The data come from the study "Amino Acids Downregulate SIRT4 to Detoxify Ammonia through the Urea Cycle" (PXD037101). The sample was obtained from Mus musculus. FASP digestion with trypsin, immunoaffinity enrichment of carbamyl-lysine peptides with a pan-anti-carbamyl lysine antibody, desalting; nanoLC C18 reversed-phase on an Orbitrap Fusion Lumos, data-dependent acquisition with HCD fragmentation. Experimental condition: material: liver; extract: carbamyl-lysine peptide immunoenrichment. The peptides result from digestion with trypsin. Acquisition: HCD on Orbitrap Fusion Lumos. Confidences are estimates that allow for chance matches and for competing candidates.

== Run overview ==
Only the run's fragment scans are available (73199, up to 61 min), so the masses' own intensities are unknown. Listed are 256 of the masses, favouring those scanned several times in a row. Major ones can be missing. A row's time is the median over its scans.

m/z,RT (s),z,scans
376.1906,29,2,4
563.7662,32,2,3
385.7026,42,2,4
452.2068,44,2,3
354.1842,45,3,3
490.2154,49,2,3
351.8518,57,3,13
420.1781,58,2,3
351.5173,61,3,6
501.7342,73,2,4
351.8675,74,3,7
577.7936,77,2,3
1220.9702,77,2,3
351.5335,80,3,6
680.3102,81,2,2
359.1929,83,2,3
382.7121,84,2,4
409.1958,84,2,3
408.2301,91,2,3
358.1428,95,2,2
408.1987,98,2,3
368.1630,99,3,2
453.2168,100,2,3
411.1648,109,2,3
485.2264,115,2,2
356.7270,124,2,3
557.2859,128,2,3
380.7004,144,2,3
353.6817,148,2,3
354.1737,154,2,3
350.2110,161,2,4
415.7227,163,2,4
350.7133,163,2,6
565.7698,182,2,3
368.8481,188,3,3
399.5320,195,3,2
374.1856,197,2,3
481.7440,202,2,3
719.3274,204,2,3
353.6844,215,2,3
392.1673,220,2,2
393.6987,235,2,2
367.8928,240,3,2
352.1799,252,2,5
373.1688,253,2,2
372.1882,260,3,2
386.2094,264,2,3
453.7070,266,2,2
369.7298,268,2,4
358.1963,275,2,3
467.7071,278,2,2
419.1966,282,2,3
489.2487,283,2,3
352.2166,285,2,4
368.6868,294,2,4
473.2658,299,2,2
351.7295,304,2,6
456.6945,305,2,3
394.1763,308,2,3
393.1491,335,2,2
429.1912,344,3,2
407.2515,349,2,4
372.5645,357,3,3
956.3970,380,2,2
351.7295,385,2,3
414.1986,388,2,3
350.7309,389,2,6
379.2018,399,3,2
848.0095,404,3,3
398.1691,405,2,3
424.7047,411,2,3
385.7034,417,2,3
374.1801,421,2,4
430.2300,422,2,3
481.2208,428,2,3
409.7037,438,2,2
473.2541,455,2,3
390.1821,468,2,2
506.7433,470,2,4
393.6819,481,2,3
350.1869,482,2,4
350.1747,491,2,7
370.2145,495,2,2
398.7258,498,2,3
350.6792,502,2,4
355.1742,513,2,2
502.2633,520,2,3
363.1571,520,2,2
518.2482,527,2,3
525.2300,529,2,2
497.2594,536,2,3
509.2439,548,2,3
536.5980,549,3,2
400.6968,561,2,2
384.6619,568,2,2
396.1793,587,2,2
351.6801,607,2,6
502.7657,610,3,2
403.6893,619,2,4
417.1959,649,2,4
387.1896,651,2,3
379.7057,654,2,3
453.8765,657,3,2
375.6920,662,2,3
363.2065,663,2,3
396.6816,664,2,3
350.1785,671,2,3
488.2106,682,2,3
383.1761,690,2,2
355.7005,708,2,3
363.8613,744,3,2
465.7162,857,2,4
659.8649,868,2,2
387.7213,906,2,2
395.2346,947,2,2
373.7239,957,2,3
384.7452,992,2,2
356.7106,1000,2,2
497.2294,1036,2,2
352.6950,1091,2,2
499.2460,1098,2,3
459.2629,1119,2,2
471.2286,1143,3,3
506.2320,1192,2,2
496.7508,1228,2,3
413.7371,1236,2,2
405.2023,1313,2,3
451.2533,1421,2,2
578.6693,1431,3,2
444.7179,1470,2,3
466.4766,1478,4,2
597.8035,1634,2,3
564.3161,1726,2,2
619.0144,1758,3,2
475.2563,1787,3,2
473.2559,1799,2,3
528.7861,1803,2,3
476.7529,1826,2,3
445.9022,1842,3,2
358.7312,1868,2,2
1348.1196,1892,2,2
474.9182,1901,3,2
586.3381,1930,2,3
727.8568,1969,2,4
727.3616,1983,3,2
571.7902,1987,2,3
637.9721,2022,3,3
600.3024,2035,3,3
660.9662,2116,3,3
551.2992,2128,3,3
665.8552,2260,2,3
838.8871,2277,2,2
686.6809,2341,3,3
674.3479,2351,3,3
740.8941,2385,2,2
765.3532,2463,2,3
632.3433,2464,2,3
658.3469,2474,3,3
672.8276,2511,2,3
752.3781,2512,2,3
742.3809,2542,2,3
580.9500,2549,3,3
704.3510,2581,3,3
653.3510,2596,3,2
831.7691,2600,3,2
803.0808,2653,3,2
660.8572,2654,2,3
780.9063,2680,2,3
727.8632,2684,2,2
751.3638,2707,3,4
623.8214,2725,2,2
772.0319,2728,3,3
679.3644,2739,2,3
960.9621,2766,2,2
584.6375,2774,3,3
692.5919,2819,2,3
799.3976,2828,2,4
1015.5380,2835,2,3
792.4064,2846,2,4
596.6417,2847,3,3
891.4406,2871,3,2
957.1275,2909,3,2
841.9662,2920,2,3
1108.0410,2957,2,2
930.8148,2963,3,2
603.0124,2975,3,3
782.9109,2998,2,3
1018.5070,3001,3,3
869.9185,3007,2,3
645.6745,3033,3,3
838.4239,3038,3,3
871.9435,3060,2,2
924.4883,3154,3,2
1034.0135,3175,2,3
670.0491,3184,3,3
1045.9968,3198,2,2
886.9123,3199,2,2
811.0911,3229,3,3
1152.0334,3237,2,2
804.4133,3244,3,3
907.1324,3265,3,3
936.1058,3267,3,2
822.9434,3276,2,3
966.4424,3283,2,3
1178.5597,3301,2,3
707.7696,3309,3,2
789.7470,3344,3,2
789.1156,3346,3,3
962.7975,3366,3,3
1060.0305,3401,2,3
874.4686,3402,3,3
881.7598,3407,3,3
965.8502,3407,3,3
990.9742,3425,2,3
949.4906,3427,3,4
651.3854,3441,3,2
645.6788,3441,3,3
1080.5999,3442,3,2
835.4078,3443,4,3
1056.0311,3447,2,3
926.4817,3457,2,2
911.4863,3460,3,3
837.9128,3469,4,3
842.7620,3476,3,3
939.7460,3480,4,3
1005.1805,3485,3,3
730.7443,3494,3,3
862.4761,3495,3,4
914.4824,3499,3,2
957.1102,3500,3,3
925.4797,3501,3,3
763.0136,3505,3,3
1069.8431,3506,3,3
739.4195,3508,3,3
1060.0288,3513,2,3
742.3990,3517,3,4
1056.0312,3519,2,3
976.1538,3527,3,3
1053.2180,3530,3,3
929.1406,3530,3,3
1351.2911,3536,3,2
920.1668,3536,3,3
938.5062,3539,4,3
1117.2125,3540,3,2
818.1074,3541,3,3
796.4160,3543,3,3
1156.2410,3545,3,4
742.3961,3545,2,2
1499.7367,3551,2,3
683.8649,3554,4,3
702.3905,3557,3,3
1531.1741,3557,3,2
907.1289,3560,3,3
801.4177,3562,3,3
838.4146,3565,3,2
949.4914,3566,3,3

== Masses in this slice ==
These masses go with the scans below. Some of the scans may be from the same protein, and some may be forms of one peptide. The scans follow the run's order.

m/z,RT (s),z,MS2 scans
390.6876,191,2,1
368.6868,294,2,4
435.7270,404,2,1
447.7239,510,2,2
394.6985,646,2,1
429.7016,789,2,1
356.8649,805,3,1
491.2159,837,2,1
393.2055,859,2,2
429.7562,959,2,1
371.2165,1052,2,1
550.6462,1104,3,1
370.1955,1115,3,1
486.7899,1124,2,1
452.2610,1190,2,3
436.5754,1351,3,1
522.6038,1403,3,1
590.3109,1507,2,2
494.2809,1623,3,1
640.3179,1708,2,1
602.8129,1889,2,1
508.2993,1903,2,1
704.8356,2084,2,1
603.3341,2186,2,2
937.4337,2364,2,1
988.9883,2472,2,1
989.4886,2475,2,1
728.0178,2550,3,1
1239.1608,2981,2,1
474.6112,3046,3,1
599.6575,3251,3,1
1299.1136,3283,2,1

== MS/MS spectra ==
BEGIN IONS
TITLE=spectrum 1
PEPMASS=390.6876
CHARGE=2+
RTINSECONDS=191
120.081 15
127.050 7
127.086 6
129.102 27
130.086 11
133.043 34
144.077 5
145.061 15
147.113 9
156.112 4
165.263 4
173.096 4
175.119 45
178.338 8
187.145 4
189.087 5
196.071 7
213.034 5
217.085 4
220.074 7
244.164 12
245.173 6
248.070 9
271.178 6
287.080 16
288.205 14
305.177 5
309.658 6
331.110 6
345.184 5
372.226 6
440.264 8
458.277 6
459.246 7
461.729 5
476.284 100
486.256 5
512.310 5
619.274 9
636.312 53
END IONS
Explained peaks: 175.119 y1, 288.205 y2, 476.284 y4, 636.312 y5, 145.061 b2, 271.178 y2-NH3, 372.226 y3-NH3, 458.277 y4-H2O, 309.658 y5-H2O++, 127.050 b2-H2O, 287.080 b3-H2O, 189.087 ST internal, 220.074 SC(cam)-CO internal, 248.070 SC(cam) internal, 133.043 immonium C(cam)
Candidates:
#1 GSC(cam)STIR - leaning, 65%
#2 none of these - doubtful, 35%
Source protein: Ribosomal L1 domain-containing protein 1 (Rsl1d1, Q8BVY0), if the peptide is right

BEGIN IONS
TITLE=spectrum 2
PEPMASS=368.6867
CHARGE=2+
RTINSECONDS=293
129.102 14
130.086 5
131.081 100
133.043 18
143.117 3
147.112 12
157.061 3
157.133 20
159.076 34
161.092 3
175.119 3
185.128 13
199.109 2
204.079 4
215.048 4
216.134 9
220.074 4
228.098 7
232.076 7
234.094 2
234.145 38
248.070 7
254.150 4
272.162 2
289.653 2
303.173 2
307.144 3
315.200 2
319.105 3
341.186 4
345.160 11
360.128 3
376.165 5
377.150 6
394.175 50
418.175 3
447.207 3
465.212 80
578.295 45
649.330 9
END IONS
Explained peaks: 147.112 y1, 234.145 y2, 394.175 y3, 465.212 y4, 578.295 y5, 289.653 y5++, 649.330 y6, 159.076 b2, 272.162 b3, 129.102 y1-H2O, 130.086 y1-NH3, 216.134 y2-H2O, 376.165 y3-H2O, 377.150 y3-NH3, 447.207 y4-H2O, 254.150 b3-H2O, 131.081 a2, 157.133 AL-CO internal, 185.128 AL internal, 204.079 AC(cam)-CO internal, 220.074 C(cam)S-CO internal, 232.076 AC(cam) internal, 248.070 C(cam)S internal, 319.105 AC(cam)S internal, 345.160 LAC(cam) internal, 133.043 immonium C(cam)
Candidates:
#1 SALAC(cam)SK - confident, 99%
Source protein: Aminopeptidase N (Anpep, P97449)

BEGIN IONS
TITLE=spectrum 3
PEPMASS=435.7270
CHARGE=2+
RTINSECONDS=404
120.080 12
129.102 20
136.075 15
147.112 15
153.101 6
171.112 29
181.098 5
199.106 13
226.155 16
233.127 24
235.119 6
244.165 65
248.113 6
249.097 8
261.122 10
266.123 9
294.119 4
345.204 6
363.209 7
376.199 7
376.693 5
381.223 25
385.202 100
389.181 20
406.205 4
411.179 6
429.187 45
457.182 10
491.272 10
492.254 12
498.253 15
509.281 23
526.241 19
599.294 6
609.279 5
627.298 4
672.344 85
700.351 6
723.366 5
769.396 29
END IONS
Explained peaks: 147.112 y1, 244.165 y2, 381.223 y3, 509.281 y4, 672.344 y5, 769.396 y6, 385.202 y6++, 199.106 b2, 129.102 y1-H2O, 226.155 y2-H2O, 491.272 y4-H2O, 492.254 y4-NH3, 376.693 y6-NH3++, 181.098 b2-H2O, 609.279 b5-H2O, 171.112 a2, 233.127 PY-CO internal, 235.119 HP internal, 261.122 PY internal, 266.123 QH internal, 389.181 PYQ internal, 429.187 YQH internal, 526.241 PYQH internal, 136.075 immonium Y
Candidates:
#1 TPYQHPK - confident, 99%
Source protein: GTP-binding protein (Ifi47, Q61635)

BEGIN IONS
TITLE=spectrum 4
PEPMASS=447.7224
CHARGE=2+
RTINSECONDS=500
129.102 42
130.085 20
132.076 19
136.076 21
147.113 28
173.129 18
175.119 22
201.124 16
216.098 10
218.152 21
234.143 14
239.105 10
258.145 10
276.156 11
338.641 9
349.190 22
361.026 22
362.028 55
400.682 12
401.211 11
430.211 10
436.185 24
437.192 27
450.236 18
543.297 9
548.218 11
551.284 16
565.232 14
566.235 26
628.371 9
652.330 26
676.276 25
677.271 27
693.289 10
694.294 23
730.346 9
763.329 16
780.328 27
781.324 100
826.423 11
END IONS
Explained peaks: 147.113 y1, 218.152 y2, 349.190 y3, 450.236 y4, 551.284 y5, 652.330 y6, 129.102 y1-H2O, 130.085 y1-NH3, 201.124 y2-NH3
Candidates:
#1 NQTTTMAK - confident, 99%
Source protein: Nuclear pore complex protein Nup54 (Nup54, Q8BTS4)

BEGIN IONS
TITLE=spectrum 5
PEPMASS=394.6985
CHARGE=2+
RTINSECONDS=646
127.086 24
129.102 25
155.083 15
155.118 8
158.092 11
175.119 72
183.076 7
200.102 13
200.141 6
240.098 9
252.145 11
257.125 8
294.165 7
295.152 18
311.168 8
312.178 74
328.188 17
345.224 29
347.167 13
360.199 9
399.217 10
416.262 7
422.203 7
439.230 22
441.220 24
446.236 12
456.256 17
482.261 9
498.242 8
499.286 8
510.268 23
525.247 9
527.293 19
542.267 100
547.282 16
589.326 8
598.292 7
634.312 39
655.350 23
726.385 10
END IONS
Explained peaks: 175.119 y1, 347.167 y3, 446.236 y4, 547.282 y5, 634.312 y6, 155.083 b2, 158.092 y1-NH3, 127.086 a2
Candidates:
#1 GPSTVGDR - confident, 98%
Source protein: Acetyl-coenzyme A thioesterase (Acot12, Q9DBK0)
Further peaks fit a co-eluting peptide: KAQQAITEHR [z=3] - 200.141 b2, 312.178 y2, 441.220 y3, 456.256 b4, 527.293 b5, 542.267 y4, 655.350 y5, 726.385 y6

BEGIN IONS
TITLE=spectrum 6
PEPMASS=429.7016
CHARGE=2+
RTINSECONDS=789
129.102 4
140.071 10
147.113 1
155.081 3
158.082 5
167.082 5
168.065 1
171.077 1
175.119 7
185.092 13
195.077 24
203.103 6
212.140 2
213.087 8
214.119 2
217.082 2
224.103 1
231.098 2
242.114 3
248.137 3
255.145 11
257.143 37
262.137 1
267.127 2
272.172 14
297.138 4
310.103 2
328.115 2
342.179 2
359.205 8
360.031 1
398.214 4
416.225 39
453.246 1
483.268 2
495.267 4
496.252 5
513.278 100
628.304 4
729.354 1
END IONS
Explained peaks: 175.119 y1, 272.172 y2, 359.205 y3, 416.225 y4, 513.278 y5, 257.143 y5++, 628.304 y6, 729.354 y7, 231.098 b2, 255.145 y2-NH3, 342.179 y3-NH3, 398.214 y4-H2O, 495.267 y5-H2O, 496.252 y5-NH3, 248.137 y5-H2O++, 213.087 b2-H2O, 328.115 b3-H2O, 203.103 a2, 155.081 PG internal, 167.082 SP-H2O internal, 185.092 SP internal, 217.082 TD internal, 224.103 PGS-H2O internal, 242.114 PGS internal
Candidates:
#1 ETDPGSPR - confident, 99%
Source protein: Vigilin (Hdlbp, Q8VDJ3)

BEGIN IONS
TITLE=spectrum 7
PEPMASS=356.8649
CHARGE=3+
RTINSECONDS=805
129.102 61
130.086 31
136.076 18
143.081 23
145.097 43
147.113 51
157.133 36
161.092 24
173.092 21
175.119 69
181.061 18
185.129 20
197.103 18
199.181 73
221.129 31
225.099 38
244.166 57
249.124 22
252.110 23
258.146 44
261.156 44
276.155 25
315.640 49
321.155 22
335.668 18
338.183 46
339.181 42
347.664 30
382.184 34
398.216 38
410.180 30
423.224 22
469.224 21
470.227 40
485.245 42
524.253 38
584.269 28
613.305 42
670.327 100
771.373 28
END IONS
Explained peaks: 147.113 y1, 261.156 y2, 398.216 y3, 485.245 y4, 613.305 y6, 670.327 y7, 335.668 y7++, 771.373 y8, 129.102 y1-H2O, 130.086 y1-NH3, 199.181 a2, 410.180 ASHN internal
Candidates:
#1 ILATGGASHNK - confident, 99%
Source protein: Xylulose kinase (Xylb, Q3TNA1)

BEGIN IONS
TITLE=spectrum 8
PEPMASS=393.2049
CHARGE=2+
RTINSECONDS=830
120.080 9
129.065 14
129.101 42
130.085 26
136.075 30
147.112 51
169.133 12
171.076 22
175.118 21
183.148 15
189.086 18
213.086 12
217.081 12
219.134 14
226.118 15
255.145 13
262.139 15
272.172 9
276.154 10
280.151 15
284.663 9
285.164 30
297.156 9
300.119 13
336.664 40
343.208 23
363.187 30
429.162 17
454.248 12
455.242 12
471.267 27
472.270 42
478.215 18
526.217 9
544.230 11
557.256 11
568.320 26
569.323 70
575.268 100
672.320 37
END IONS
Explained peaks: 147.112 y1, 276.154 y2, 363.187 y3, 478.215 y4, 575.268 y5, 672.320 y6, 336.664 y6++, 129.101 y1-H2O, 130.085 y1-NH3, 557.256 y5-H2O, 183.148 a2, 300.119 PDS internal, 429.162 PDSE internal, 526.217 PPDSE internal
Candidates:
#1 IPPDSEK - confident, 99%
Source protein: Vigilin (Hdlbp, Q8VDJ3) (or a close relative)

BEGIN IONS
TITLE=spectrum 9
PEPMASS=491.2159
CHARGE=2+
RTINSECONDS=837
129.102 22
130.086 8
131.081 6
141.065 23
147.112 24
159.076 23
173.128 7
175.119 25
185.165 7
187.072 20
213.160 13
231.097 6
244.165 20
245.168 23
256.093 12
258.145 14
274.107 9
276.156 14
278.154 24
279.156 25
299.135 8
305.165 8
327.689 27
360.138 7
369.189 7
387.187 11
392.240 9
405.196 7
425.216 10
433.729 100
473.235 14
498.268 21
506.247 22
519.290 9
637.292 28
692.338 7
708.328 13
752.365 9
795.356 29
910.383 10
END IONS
Explained peaks: 147.112 y1, 276.156 y2, 405.196 y3, 506.247 y4, 637.292 y5, 708.328 y6, 795.356 y7, 910.383 y8, 187.072 b2, 274.107 b3, 129.102 y1-H2O, 130.086 y1-NH3, 258.145 y2-H2O, 387.187 y3-H2O, 256.093 b3-H2O, 159.076 a2, 360.138 TEE internal
Candidates:
#1 ADSAMTEEK - confident, 99%
Source protein: Solute carrier family 2, facilitated glucose transporter member 9 (Slc2a9, Q3T9X0)

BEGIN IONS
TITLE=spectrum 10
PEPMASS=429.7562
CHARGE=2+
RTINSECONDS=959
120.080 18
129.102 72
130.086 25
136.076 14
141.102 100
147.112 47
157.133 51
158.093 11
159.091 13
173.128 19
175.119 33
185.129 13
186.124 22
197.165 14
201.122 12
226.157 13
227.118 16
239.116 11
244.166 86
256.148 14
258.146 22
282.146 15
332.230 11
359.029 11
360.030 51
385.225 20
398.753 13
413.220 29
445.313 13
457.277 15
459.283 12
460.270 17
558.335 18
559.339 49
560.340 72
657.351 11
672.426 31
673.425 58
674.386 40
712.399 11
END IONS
Explained peaks: 147.112 y1, 332.230 y3, 445.313 y4, 560.340 y5, 674.386 y6, 185.129 b2, 712.399 b7, 129.102 y1-H2O, 130.086 y1-NH3, 657.351 y6-NH3, 282.146 b3-NH3, 157.133 a2
Candidates:
#1 ALNDLGKK - confident, 99%
Source protein: Heat shock 70 kDa protein 4L (Hspa4l, P48722)

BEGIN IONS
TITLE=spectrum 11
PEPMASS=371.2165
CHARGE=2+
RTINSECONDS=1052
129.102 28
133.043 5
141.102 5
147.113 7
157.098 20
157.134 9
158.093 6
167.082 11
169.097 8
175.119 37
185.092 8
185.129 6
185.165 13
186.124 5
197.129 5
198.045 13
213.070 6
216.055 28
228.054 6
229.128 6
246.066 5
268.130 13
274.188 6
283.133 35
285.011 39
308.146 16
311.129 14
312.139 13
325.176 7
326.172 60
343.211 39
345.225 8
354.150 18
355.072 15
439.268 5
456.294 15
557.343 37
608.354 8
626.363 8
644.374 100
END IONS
Explained peaks: 175.119 y1, 343.211 y3, 456.294 y4, 557.343 y5, 644.374 y6, 185.092 b2, 158.093 y1-NH3, 229.128 y2-NH3, 439.268 y4-NH3, 626.363 y6-H2O, 167.082 b2-H2O, 268.130 b3-H2O, 157.098 a2, 141.102 PA-CO internal, 169.097 PA internal
Candidates:
#1 PSTLPAR - confident, 99%
Source protein: Microtubule-associated protein 4 (Map4, P27546) (or a close relative)

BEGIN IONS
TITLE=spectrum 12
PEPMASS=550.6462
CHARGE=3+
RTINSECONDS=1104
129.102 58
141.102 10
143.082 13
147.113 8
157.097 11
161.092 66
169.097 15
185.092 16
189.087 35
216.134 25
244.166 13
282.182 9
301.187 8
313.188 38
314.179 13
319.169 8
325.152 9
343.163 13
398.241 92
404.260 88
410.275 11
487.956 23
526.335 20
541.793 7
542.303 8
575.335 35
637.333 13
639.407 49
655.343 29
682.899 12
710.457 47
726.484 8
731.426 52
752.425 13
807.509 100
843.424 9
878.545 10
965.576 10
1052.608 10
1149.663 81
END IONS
Explained peaks: 147.113 y1, 244.166 y2, 301.187 y3, 398.241 y4, 526.335 y5, 710.457 y7, 807.509 y8, 404.260 y8++, 878.545 y9, 965.576 y10, 1052.608 y11, 1149.663 y12, 575.335 y12++, 682.899 y14++, 731.426 y15++, 487.956 y15+++, 189.087 b2, 843.424 b9, 129.102 y1-H2O, 161.092 a2, 141.102 AP-CO internal, 157.097 SP-CO internal, 169.097 AP internal, 185.092 SP internal, 216.134 SK internal, 282.182 PAL internal, 313.188 PSK internal, 343.163 PSSA internal, 410.275 PALK internal
Candidates:
#1 TSPSKPSSAPALKPGPK - confident, 99%
Source protein: Microtubule-associated protein 4 (Map4, P27546)

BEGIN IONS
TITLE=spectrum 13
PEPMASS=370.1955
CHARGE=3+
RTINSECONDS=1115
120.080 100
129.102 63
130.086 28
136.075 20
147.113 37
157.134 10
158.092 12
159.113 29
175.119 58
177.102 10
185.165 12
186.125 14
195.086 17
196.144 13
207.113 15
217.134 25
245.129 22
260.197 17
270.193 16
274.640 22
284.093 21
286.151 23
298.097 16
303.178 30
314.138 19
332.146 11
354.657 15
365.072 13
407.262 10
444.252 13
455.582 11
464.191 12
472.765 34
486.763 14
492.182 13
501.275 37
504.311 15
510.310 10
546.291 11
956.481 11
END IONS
Explained peaks: 147.113 y1, 260.197 y2, 407.262 y3, 504.311 y4, 129.102 y1-H2O, 130.086 y1-NH3, 332.146 HGH internal, 120.080 immonium F
Candidates:
#1 LC(cam)HGHPFLK - confident, 99%
Source protein: Acetyl-coenzyme A thioesterase (Acot12, Q9DBK0)

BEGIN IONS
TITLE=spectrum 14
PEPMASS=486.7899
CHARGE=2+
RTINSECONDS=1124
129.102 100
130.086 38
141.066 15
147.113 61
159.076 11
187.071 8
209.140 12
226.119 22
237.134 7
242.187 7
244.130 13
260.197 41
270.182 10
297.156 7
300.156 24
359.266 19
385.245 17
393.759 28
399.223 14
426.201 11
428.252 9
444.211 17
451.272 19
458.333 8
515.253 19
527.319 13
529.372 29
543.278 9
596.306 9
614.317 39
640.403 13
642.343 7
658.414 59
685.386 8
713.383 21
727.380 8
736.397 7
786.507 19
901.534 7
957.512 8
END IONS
Explained peaks: 147.113 y1, 260.197 y2, 359.266 y3, 458.333 y4, 529.372 y5, 658.414 y6, 786.507 y7, 393.759 y7++, 901.534 y8, 451.272 y8++, 187.071 b2, 444.211 b4, 515.253 b5, 614.317 b6, 713.383 b7, 129.102 y1-H2O, 130.086 y1-NH3, 242.187 y2-H2O, 640.403 y6-H2O, 385.245 y7-NH3++, 297.156 b3-H2O, 426.201 b4-H2O, 596.306 b6-H2O, 159.076 a2, 685.386 a7, 244.130 DK internal, 270.182 AVV internal, 300.156 EAV internal, 399.223 EAVV internal, 428.252 KEAV internal
Candidates:
#1 ADKEAVVLK - confident, 99%
Source protein: Peroxisomal membrane protein 11A (Pex11a, Q9Z211)

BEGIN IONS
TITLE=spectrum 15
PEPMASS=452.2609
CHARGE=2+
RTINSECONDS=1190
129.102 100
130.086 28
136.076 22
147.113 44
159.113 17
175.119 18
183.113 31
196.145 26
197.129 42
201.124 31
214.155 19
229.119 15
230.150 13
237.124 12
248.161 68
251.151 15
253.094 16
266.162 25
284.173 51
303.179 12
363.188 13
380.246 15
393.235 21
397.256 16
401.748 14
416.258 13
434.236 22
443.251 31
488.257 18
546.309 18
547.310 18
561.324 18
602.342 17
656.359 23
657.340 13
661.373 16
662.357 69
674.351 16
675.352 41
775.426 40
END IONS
Explained peaks: 147.113 y1, 248.161 y2, 363.188 y3, 547.310 y5, 775.426 y7, 656.359 b6, 129.102 y1-H2O, 130.086 y1-NH3, 230.150 y2-H2O
Candidates:
#1 KLDLADTK - confident, 99%
Source protein: Retinol dehydrogenase 11 (Rdh11, Q9QYF1)

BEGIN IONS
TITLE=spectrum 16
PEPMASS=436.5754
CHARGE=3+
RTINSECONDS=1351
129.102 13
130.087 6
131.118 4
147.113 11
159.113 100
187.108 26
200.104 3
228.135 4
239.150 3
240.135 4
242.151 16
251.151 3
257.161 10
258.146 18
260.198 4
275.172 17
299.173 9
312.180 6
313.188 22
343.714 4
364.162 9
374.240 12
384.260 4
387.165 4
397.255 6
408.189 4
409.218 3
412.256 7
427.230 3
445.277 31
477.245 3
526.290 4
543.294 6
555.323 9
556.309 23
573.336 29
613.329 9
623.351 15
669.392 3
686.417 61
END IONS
Explained peaks: 147.113 y1, 260.198 y2, 397.255 y3, 623.351 y5, 312.180 y5++, 543.294 b4, 129.102 y1-H2O, 130.087 y1-NH3
Candidates:
#1 KVWEAAPEHIK - fairly confident, 90%
Source protein: 17-beta-hydroxysteroid dehydrogenase type 6 (Hsd17b6, Q9R092)

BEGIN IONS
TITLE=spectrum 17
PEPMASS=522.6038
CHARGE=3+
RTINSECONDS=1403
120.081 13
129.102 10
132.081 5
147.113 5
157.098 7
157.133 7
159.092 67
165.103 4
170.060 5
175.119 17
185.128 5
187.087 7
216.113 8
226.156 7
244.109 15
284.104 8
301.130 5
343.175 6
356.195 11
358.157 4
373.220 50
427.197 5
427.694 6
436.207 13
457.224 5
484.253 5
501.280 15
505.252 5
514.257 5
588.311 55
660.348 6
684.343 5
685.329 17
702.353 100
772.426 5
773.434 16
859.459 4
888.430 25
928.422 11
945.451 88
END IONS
Explained peaks: -
Candidates: unassigned
A peptide near this m/z would explain some peaks: VGWNSQPTR [z=2] - 157.098 b2, 175.119 y1, 343.175 b3, 373.220 y3, 501.280 y4, 588.311 y5, 702.353 y6, 888.430 y7, 945.451 y8

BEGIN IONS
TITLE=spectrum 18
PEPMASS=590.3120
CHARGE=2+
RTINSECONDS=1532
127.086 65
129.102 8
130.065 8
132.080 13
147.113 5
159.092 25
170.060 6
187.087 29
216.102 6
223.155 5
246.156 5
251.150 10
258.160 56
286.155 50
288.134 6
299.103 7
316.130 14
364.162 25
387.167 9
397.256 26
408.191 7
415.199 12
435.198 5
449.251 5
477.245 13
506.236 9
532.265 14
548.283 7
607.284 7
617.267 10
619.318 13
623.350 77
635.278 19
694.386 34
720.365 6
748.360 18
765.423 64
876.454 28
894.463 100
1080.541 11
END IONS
Against scan 16, this peptide measures about 128.09 Da lighter. Recurring here: scan 16's y1, y3 and y5. Shifted by that mass: scan 16's b4 to 415.199 (b3 here).
Explained peaks: 147.113 y1, 397.256 y3, 623.350 y5, 694.386 y6, 765.423 y7, 894.463 y8, 1080.541 y9, 286.155 b2, 415.199 b3, 129.102 y1-H2O, 876.454 y8-H2O, 532.265 y9-NH3++, 258.160 a2, 223.155 HI-CO internal, 251.150 HI internal, 288.134 WE-CO internal, 316.130 WE internal, 364.162 PEH internal, 387.167 WEA internal, 435.198 APEH internal, 477.245 PEHI internal, 159.092 immonium W
Candidates:
#1 VWEAAPEHIK - confident, 99%
Source protein: 17-beta-hydroxysteroid dehydrogenase type 6 (Hsd17b6, Q9R092)

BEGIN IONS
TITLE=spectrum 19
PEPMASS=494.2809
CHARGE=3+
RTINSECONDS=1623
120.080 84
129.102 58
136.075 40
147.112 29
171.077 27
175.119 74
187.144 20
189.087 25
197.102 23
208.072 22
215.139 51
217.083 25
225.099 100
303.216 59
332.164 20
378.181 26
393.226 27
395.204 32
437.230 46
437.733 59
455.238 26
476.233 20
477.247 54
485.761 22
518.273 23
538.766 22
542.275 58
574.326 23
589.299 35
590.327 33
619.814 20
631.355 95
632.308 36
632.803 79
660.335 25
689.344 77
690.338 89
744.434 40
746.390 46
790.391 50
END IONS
Explained peaks: 175.119 y1, 303.216 y2, 574.326 y5, 631.355 y6, 744.434 y7, 477.247 b3, 590.327 b4, 332.164 b2-NH3, 120.080 immonium F, 136.075 immonium Y
Candidates:
#1 YK(cam)QIFLGGVDKR - tentative, 60%
#2 (cam)-YKQIFLGGVDKR - doubtful, 15%
#3 none of these - doubtful, 25%
The site of the modification is ambiguous.
Source protein: ADP/ATP translocase 2 (Slc25a5, P51881), if the peptide is right

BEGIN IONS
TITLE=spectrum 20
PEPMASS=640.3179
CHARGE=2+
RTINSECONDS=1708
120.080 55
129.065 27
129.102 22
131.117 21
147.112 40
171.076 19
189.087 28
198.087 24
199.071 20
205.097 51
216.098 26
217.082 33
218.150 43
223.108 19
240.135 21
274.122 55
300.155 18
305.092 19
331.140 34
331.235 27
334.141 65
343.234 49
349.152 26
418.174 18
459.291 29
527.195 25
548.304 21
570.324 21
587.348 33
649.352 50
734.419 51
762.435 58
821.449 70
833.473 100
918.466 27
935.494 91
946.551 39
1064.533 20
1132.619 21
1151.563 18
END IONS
Explained peaks: 147.112 y1, 218.150 y2, 331.235 y3, 459.291 y4, 587.348 y5, 734.419 y6, 821.449 y7, 935.494 y8, 1064.533 y9, 1151.563 y10, 129.065 b2, 216.098 b3, 129.102 y1-H2O, 570.324 y5-NH3, 918.466 y8-NH3, 198.087 b3-H2O, 189.087 SE-CO internal, 199.071 SE-H2O internal, 217.082 SE internal, 331.140 NSF-H2O internal, 349.152 NSF internal, 120.080 immonium F
Candidates:
#1 GASENSFQQLAK - confident, 99%
Source protein: GTP-binding protein (Ifi47, Q61635)

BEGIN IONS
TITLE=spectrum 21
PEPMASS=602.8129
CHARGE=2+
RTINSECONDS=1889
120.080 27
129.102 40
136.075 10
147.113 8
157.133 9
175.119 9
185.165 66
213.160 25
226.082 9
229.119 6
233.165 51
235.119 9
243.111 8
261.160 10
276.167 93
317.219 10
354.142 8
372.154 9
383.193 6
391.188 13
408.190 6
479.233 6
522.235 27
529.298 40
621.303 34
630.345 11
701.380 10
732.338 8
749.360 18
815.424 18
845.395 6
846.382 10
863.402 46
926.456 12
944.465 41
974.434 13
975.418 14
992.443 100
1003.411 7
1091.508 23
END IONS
Explained peaks: 147.113 y1, 317.219 y3, 529.298 y5, 630.345 y6, 701.380 y7, 815.424 y8, 944.465 y9, 261.160 b2, 129.102 y1-H2O, 926.456 y9-H2O, 233.165 a2, 383.193 PDGL internal, 120.080 immonium F
Candidates:
#1 FIENATPDGLK - confident, 99%
Source protein: Acetyl-coenzyme A thioesterase (Acot12, Q9DBK0)

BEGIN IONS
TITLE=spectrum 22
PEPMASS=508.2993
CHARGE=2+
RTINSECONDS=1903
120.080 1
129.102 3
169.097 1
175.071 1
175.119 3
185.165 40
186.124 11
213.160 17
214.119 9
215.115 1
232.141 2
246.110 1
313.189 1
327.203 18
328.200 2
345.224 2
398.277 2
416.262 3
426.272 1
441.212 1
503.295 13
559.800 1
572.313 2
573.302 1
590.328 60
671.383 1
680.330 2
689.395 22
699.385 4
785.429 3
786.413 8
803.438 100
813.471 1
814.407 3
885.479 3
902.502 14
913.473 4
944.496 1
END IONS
Explained peaks: 175.119 y1, 232.141 y2, 345.224 y3, 416.262 y4, 503.295 y5, 590.328 y6, 689.395 y7, 803.438 y8, 902.502 y9, 213.160 b2, 327.203 b3, 426.272 b4, 215.115 y2-NH3, 328.200 y3-NH3, 572.313 y6-H2O, 573.302 y6-NH3, 785.429 y8-H2O, 786.413 y8-NH3, 885.479 y9-NH3, 185.165 a2, 398.277 a4, 175.071 SS internal, 186.124 VN-CO internal, 214.119 VN internal, 246.110 SSA internal, 313.189 VNV internal
Candidates:
#1 IVNVSSALGR - confident, 99%
Source protein: 17-beta-hydroxysteroid dehydrogenase type 6 (Hsd17b6, Q9R092)

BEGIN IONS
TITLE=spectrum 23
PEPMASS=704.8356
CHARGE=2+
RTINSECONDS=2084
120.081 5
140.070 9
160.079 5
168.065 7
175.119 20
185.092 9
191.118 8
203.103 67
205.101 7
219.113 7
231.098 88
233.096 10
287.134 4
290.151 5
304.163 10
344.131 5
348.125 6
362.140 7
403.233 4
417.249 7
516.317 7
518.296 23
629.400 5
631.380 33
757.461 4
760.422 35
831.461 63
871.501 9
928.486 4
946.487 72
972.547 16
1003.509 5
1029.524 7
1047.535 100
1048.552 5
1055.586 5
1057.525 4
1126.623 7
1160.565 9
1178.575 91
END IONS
Explained peaks: 175.119 y1, 304.163 y2, 417.249 y3, 518.296 y4, 631.380 y5, 760.422 y6, 831.461 y7, 946.487 y8, 1047.535 y9, 1178.575 y10, 231.098 b2, 362.140 b3, 287.134 y2-NH3, 1029.524 y9-H2O, 1160.565 y10-H2O, 344.131 b3-H2O, 203.103 a2, 205.101 MT-CO internal, 233.096 MT internal, 348.125 MTD internal
Candidates:
#1 TEMTDAELTIER - confident, 99%
Source protein: 17-beta-hydroxysteroid dehydrogenase type 6 (Hsd17b6, Q9R092)
Further peaks fit a co-eluting peptide: AFAM(ox)TNQILVER [z=2] - 219.113 b2, 290.151 b3, 403.233 y3, 516.317 y4, 629.400 y5, 757.461 y6, 871.501 y7, 972.547 y8

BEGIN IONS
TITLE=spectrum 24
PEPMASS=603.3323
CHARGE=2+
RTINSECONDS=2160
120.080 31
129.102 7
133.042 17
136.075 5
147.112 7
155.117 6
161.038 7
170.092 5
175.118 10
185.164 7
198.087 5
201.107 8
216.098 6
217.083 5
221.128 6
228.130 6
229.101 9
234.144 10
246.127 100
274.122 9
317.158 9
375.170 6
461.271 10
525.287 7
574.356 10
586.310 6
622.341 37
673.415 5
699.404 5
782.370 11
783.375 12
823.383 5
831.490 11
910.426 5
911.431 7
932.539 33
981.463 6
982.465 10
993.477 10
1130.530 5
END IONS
Explained peaks: 147.112 y1, 234.144 y2, 461.271 y4, 574.356 y5, 673.415 y6, 831.490 y8, 932.539 y9, 274.122 b2, 375.170 b3, 129.102 y1-H2O, 133.042 a1, 246.127 a2
Candidates:
#1 C(cam)ITGTVLNISK - confident, 99%
Source protein: Ribosomal L1 domain-containing protein 1 (Rsl1d1, Q8BVY0)

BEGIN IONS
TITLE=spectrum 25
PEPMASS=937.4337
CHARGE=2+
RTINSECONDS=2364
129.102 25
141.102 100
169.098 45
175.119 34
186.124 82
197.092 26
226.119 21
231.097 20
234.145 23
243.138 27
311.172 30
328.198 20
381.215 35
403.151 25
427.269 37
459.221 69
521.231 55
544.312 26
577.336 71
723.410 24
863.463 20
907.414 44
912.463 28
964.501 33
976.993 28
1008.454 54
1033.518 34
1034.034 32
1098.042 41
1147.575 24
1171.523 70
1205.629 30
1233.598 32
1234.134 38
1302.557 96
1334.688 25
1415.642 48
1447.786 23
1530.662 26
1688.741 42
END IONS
Explained peaks: 175.119 y1, 521.231 y3, 907.414 y7, 1008.454 y8, 1171.523 y9, 1302.557 y10, 1415.642 y11, 1530.662 y12, 1688.741 y14, 459.221 b4, 226.119 b2-NH3
Candidates:
#1 K(cam)GTDIMYTGTLDC(cam)WR - leaning, 65%
#2 (cam)-KGTDIMYTGTLDC(cam)WR - doubtful, 5%
#3 none of these - doubtful, 30%
The site of the modification is ambiguous.
Source protein: ADP/ATP translocase 2 (Slc25a5, P51881), if the peptide is right

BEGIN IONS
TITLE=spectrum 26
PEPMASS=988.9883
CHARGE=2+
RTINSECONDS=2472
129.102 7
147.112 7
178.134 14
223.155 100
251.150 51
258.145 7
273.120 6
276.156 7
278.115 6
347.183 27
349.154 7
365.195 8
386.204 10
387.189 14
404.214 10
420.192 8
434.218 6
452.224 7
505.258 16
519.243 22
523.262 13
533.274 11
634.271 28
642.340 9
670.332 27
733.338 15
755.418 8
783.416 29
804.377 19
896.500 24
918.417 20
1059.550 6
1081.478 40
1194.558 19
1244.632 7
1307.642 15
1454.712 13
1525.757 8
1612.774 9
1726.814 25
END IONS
Explained peaks: 147.112 y1, 276.156 y2, 404.214 y3, 519.243 y4, 634.271 y5, 733.338 y6, 804.377 y7, 918.417 y8, 1081.478 y9, 1194.558 y10, 1307.642 y11, 1454.712 y12, 1525.757 y13, 1612.774 y14, 1726.814 y15, 251.150 b2, 365.195 b3, 452.224 b4, 523.262 b5, 670.332 b6, 783.416 b7, 896.500 b8, 1059.550 b9, 1244.632 b11, 129.102 y1-H2O, 258.145 y2-H2O, 386.204 y3-H2O, 387.189 y3-NH3, 347.183 b3-H2O, 434.218 b4-H2O, 505.258 b5-H2O, 223.155 a2, 642.340 a6, 755.418 a7, 273.120 NSA internal, 278.115 YN internal, 349.154 YNA internal
Candidates:
#1 HINSAFLIYNAVDDQEK - confident, 99%
Source protein: Acetyl-coenzyme A thioesterase (Acot12, Q9DBK0)

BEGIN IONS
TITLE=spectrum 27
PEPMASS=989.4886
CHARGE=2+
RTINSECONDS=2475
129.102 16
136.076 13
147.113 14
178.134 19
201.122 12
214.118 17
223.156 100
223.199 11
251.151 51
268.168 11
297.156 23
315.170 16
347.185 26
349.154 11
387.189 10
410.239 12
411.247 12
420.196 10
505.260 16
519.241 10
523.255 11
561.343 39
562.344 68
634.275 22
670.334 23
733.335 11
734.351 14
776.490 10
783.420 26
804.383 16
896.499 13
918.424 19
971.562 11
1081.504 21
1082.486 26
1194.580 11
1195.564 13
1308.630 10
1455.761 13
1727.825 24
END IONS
Against scan 26, the neutral mass is about 1.00 Da heavier. The peaks in common include that scan's b6, b7, b8, y1, y4, y5, y6 and y7. Moved by the same mass: scan 26's y10 to 1195.564, y11 to 1308.630, y15 to 1727.825.
Explained peaks: 147.113 y1, 519.241 y4, 634.275 y5, 733.335 y6, 804.383 y7, 1195.564 y10, 1308.630 y11, 1727.825 y15, 251.151 b2, 523.255 b5, 670.334 b6, 783.420 b7, 896.499 b8, 129.102 y1-H2O, 387.189 y3-NH3, 347.185 b3-H2O, 505.260 b5-H2O, 223.156 a2, 297.156 INS-H2O internal, 315.170 INS internal, 136.076 immonium Y
Candidates:
#1 HINSAFLIYN(deam)AVDDQEK - leaning, 70%
#2 HINSAFLIYNAVDDQEK selected as M+1 - doubtful, 20%
Deamidation and a 13C precursor both add about 1 Da.
Source protein: Acetyl-coenzyme A thioesterase (Acot12, Q9DBK0)

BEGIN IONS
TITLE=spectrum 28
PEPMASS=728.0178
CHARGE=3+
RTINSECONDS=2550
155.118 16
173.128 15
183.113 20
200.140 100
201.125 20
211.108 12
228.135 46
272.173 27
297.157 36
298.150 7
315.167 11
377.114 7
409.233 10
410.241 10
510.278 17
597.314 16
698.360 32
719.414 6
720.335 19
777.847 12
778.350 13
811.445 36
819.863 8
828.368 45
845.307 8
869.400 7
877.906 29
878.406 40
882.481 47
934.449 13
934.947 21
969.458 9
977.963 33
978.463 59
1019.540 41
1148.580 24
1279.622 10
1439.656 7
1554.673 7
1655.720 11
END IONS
Explained peaks: 272.173 y2, 409.233 y3, 510.278 y4, 597.314 y5, 698.360 y6, 811.445 y7, 882.481 y8, 1019.540 y9, 1148.580 y10, 1279.622 y11, 1439.656 y12, 720.335 y12++, 1554.673 y13, 777.847 y13++, 1655.720 y14, 828.368 y14++, 877.906 y15++, 934.449 y16++, 977.963 y17++, 228.135 b2, 315.167 b3, 819.863 y14-NH3++, 869.400 y15-NH3++, 969.458 y17-NH3++, 211.108 b2-NH3, 297.157 b3-H2O, 410.241 b4-H2O, 878.406 b16-H2O++, 200.140 a2, 173.128 LS-CO internal, 183.113 LS-H2O internal, 201.125 LS internal, 377.114 TDC(cam) internal, 778.350 y13++ M+1, 934.947 y16++ M+1, 978.463 y17++ M+1
Candidates:
#1 NLSLVTDC(cam)MEHALTSTHPR - confident, 99%
Source protein: 17-beta-hydroxysteroid dehydrogenase type 6 (Hsd17b6, Q9R092)

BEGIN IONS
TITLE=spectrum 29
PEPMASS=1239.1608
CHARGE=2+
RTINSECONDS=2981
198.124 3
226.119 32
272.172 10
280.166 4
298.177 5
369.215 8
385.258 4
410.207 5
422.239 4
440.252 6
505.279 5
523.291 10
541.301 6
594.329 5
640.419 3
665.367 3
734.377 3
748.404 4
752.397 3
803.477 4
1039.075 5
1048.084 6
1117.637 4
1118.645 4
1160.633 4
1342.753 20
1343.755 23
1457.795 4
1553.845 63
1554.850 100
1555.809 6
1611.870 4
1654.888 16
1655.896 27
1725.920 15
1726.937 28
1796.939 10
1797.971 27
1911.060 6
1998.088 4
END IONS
Explained peaks: 272.172 y2, 385.258 y3, 640.419 y6, 803.477 y7, 1117.637 y10, 1342.753 y13, 1553.845 y15, 1654.888 y16, 1725.920 y17, 1796.939 y18, 752.397 b8, 1039.075 y21-NH3++, 734.377 b8-H2O, 226.119 PGA internal, 280.166 PSL-H2O internal, 298.177 PSL internal, 369.215 PSLA internal, 410.207 PQPS internal, 440.252 PSLAA internal, 523.291 PQPSL internal, 541.301 PSLAAT internal, 594.329 PQPSLA internal, 1118.645 y10 M+1, 1343.755 y13 M+1, 1554.850 y15 M+1, 1655.896 y16 M+1, 1726.937 y17 M+1
Candidates:
#1 SAPQPSLAATPNPGASQVYAALLPR - fairly confident, 90%
Source protein: Xylulose kinase (Xylb, Q3TNA1)

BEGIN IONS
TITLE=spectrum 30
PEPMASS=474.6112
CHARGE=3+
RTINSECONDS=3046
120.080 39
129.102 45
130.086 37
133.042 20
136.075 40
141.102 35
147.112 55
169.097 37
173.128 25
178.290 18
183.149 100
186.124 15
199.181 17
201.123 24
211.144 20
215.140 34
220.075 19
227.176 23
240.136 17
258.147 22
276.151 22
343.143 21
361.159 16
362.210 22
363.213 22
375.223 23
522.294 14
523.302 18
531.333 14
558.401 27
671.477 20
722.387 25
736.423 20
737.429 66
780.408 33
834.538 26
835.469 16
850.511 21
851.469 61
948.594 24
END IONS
Explained peaks: -
Candidates: no reliable match

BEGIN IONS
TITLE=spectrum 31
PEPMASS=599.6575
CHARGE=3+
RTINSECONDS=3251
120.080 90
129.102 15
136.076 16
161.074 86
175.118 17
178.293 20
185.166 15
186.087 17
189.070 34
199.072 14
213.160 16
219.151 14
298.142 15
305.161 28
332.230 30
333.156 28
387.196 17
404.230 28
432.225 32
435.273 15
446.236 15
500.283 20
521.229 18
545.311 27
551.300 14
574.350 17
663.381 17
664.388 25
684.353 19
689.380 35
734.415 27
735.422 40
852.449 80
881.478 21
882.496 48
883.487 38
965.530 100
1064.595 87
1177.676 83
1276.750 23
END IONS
Explained peaks: 332.230 y2, 574.350 y4, 689.380 y5, 852.449 y6, 965.530 y7, 1064.595 y8, 1177.676 y9, 1276.750 y10, 189.070 b2, 129.102 y1-H2O, 161.074 a2, 185.166 VL-CO internal, 186.087 GGA internal, 213.160 VL internal, 333.156 GGAF internal, 120.080 immonium F, 136.076 immonium Y
Candidates:
#1 GMGGAFVLVLYDEIK(cam)K - leaning, 75%
#2 none of these - doubtful, 25%
Source protein: ADP/ATP translocase 2 (Slc25a5, P51881) (or a close relative), if the peptide is right

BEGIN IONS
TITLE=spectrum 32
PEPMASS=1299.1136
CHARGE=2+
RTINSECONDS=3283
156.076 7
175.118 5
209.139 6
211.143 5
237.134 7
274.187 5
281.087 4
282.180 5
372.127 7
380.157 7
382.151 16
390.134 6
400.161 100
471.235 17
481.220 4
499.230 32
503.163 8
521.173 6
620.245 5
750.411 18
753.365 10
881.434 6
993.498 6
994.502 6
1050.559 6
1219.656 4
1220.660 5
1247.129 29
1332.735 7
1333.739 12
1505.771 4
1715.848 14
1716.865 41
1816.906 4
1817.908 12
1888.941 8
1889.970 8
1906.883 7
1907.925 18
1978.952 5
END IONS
Explained peaks: 175.118 y1, 753.365 y7, 881.434 y8, 994.502 y9, 390.134 b3, 521.173 b4, 620.245 b5, 1888.941 y18-H2O, 372.127 b3-H2O, 503.163 b4-H2O
Candidates:
#1 (ac)-MESMVAPGEVLMSQAIQPAHADSR - fairly confident, 90%
Source protein: Acetyl-coenzyme A thioesterase (Acot12, Q9DBK0)

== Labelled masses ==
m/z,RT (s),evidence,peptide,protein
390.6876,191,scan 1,GSC(cam)STIR (uncertain),"Rsl1d1, if the peptide is right"
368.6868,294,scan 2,SALAC(cam)SK,Anpep
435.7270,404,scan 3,TPYQHPK,Ifi47
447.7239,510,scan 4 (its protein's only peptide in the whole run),NQTTTMAK,Nup54 (rests on one peptide)
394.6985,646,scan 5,GPSTVGDR,Acot12
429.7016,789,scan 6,ETDPGSPR,Hdlbp
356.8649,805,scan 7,ILATGGASHNK,Xylb
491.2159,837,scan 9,ADSAMTEEK,Slc2a9
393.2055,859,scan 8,IPPDSEK,Hdlbp (or a close relative)
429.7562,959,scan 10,ALNDLGKK,Hspa4l
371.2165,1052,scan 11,PSTLPAR,Map4 (or a close relative)
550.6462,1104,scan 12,TSPSKPSSAPALKPGPK,Map4
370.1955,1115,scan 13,LC(cam)HGHPFLK,Acot12
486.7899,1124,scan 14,ADKEAVVLK,Pex11a
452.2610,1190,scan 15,KLDLADTK,Rdh11
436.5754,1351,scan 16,KVWEAAPEHIK,Hsd17b6
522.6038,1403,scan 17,unknown,-
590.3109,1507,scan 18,VWEAAPEHIK,Hsd17b6
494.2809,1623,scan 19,YK(cam)QIFLGGVDKR (uncertain),"Slc25a5, if the peptide is right"
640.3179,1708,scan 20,GASENSFQQLAK,Ifi47
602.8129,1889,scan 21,FIENATPDGLK,Acot12
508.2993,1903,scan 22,IVNVSSALGR,Hsd17b6
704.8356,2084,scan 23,TEMTDAELTIER,Hsd17b6
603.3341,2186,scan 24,C(cam)ITGTVLNISK,Rsl1d1
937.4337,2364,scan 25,K(cam)GTDIMYTGTLDC(cam)WR (uncertain),"Slc25a5, if the peptide is right"
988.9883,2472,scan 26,HINSAFLIYNAVDDQEK,Acot12
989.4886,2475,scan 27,HINSAFLIYN(deam)AVDDQEK (uncertain),Acot12
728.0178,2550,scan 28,NLSLVTDC(cam)MEHALTSTHPR,Hsd17b6
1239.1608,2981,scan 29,SAPQPSLAATPNPGASQVYAALLPR,Xylb
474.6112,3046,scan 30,unknown,-
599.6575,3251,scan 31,GMGGAFVLVLYDEIK(cam)K (uncertain),"Slc25a5 (or a close relative), if the peptide is right"
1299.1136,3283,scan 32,(ac)-MESMVAPGEVLMSQAIQPAHADSR,Acot12

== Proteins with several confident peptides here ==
- Scans 3 and 20: 2 peptides of GTP-binding protein (Ifi47, Q61635). These scans cover residues 11-22 and 117-123 of its 420 residues.
- Scans 5, 13, 21, 26, 27 and 32: 5 peptides of Acetyl-coenzyme A thioesterase (Acot12, Q9DBK0). These scans cover residues 1-24, 221-229, 238-245, 281-297 and 543-553 of its 556 residues.
- Scans 6 and 8: 2 peptides of Vigilin (Hdlbp, Q8VDJ3). These scans cover residues 471-477 and 939-946 of its 1268 residues. 1 of the peptides could also come from a close relative.
- Scans 7 and 29: 2 peptides of Xylulose kinase (Xylb, Q3TNA1). These scans cover residues 451-461 and 510-534 of its 551 residues.
- Scans 11 and 12: 2 peptides of Microtubule-associated protein 4 (Map4, P27546). These scans cover residues 736-742 and 759-775 of its 1125 residues. 1 of the peptides could also come from a close relative.
- Scans 16, 18, 22, 23 and 28: 5 peptides of 17-beta-hydroxysteroid dehydrogenase type 6 (Hsd17b6, Q9R092). These scans cover residues 159-168, 211-222, 225-235 and 260-278 of its 317 residues.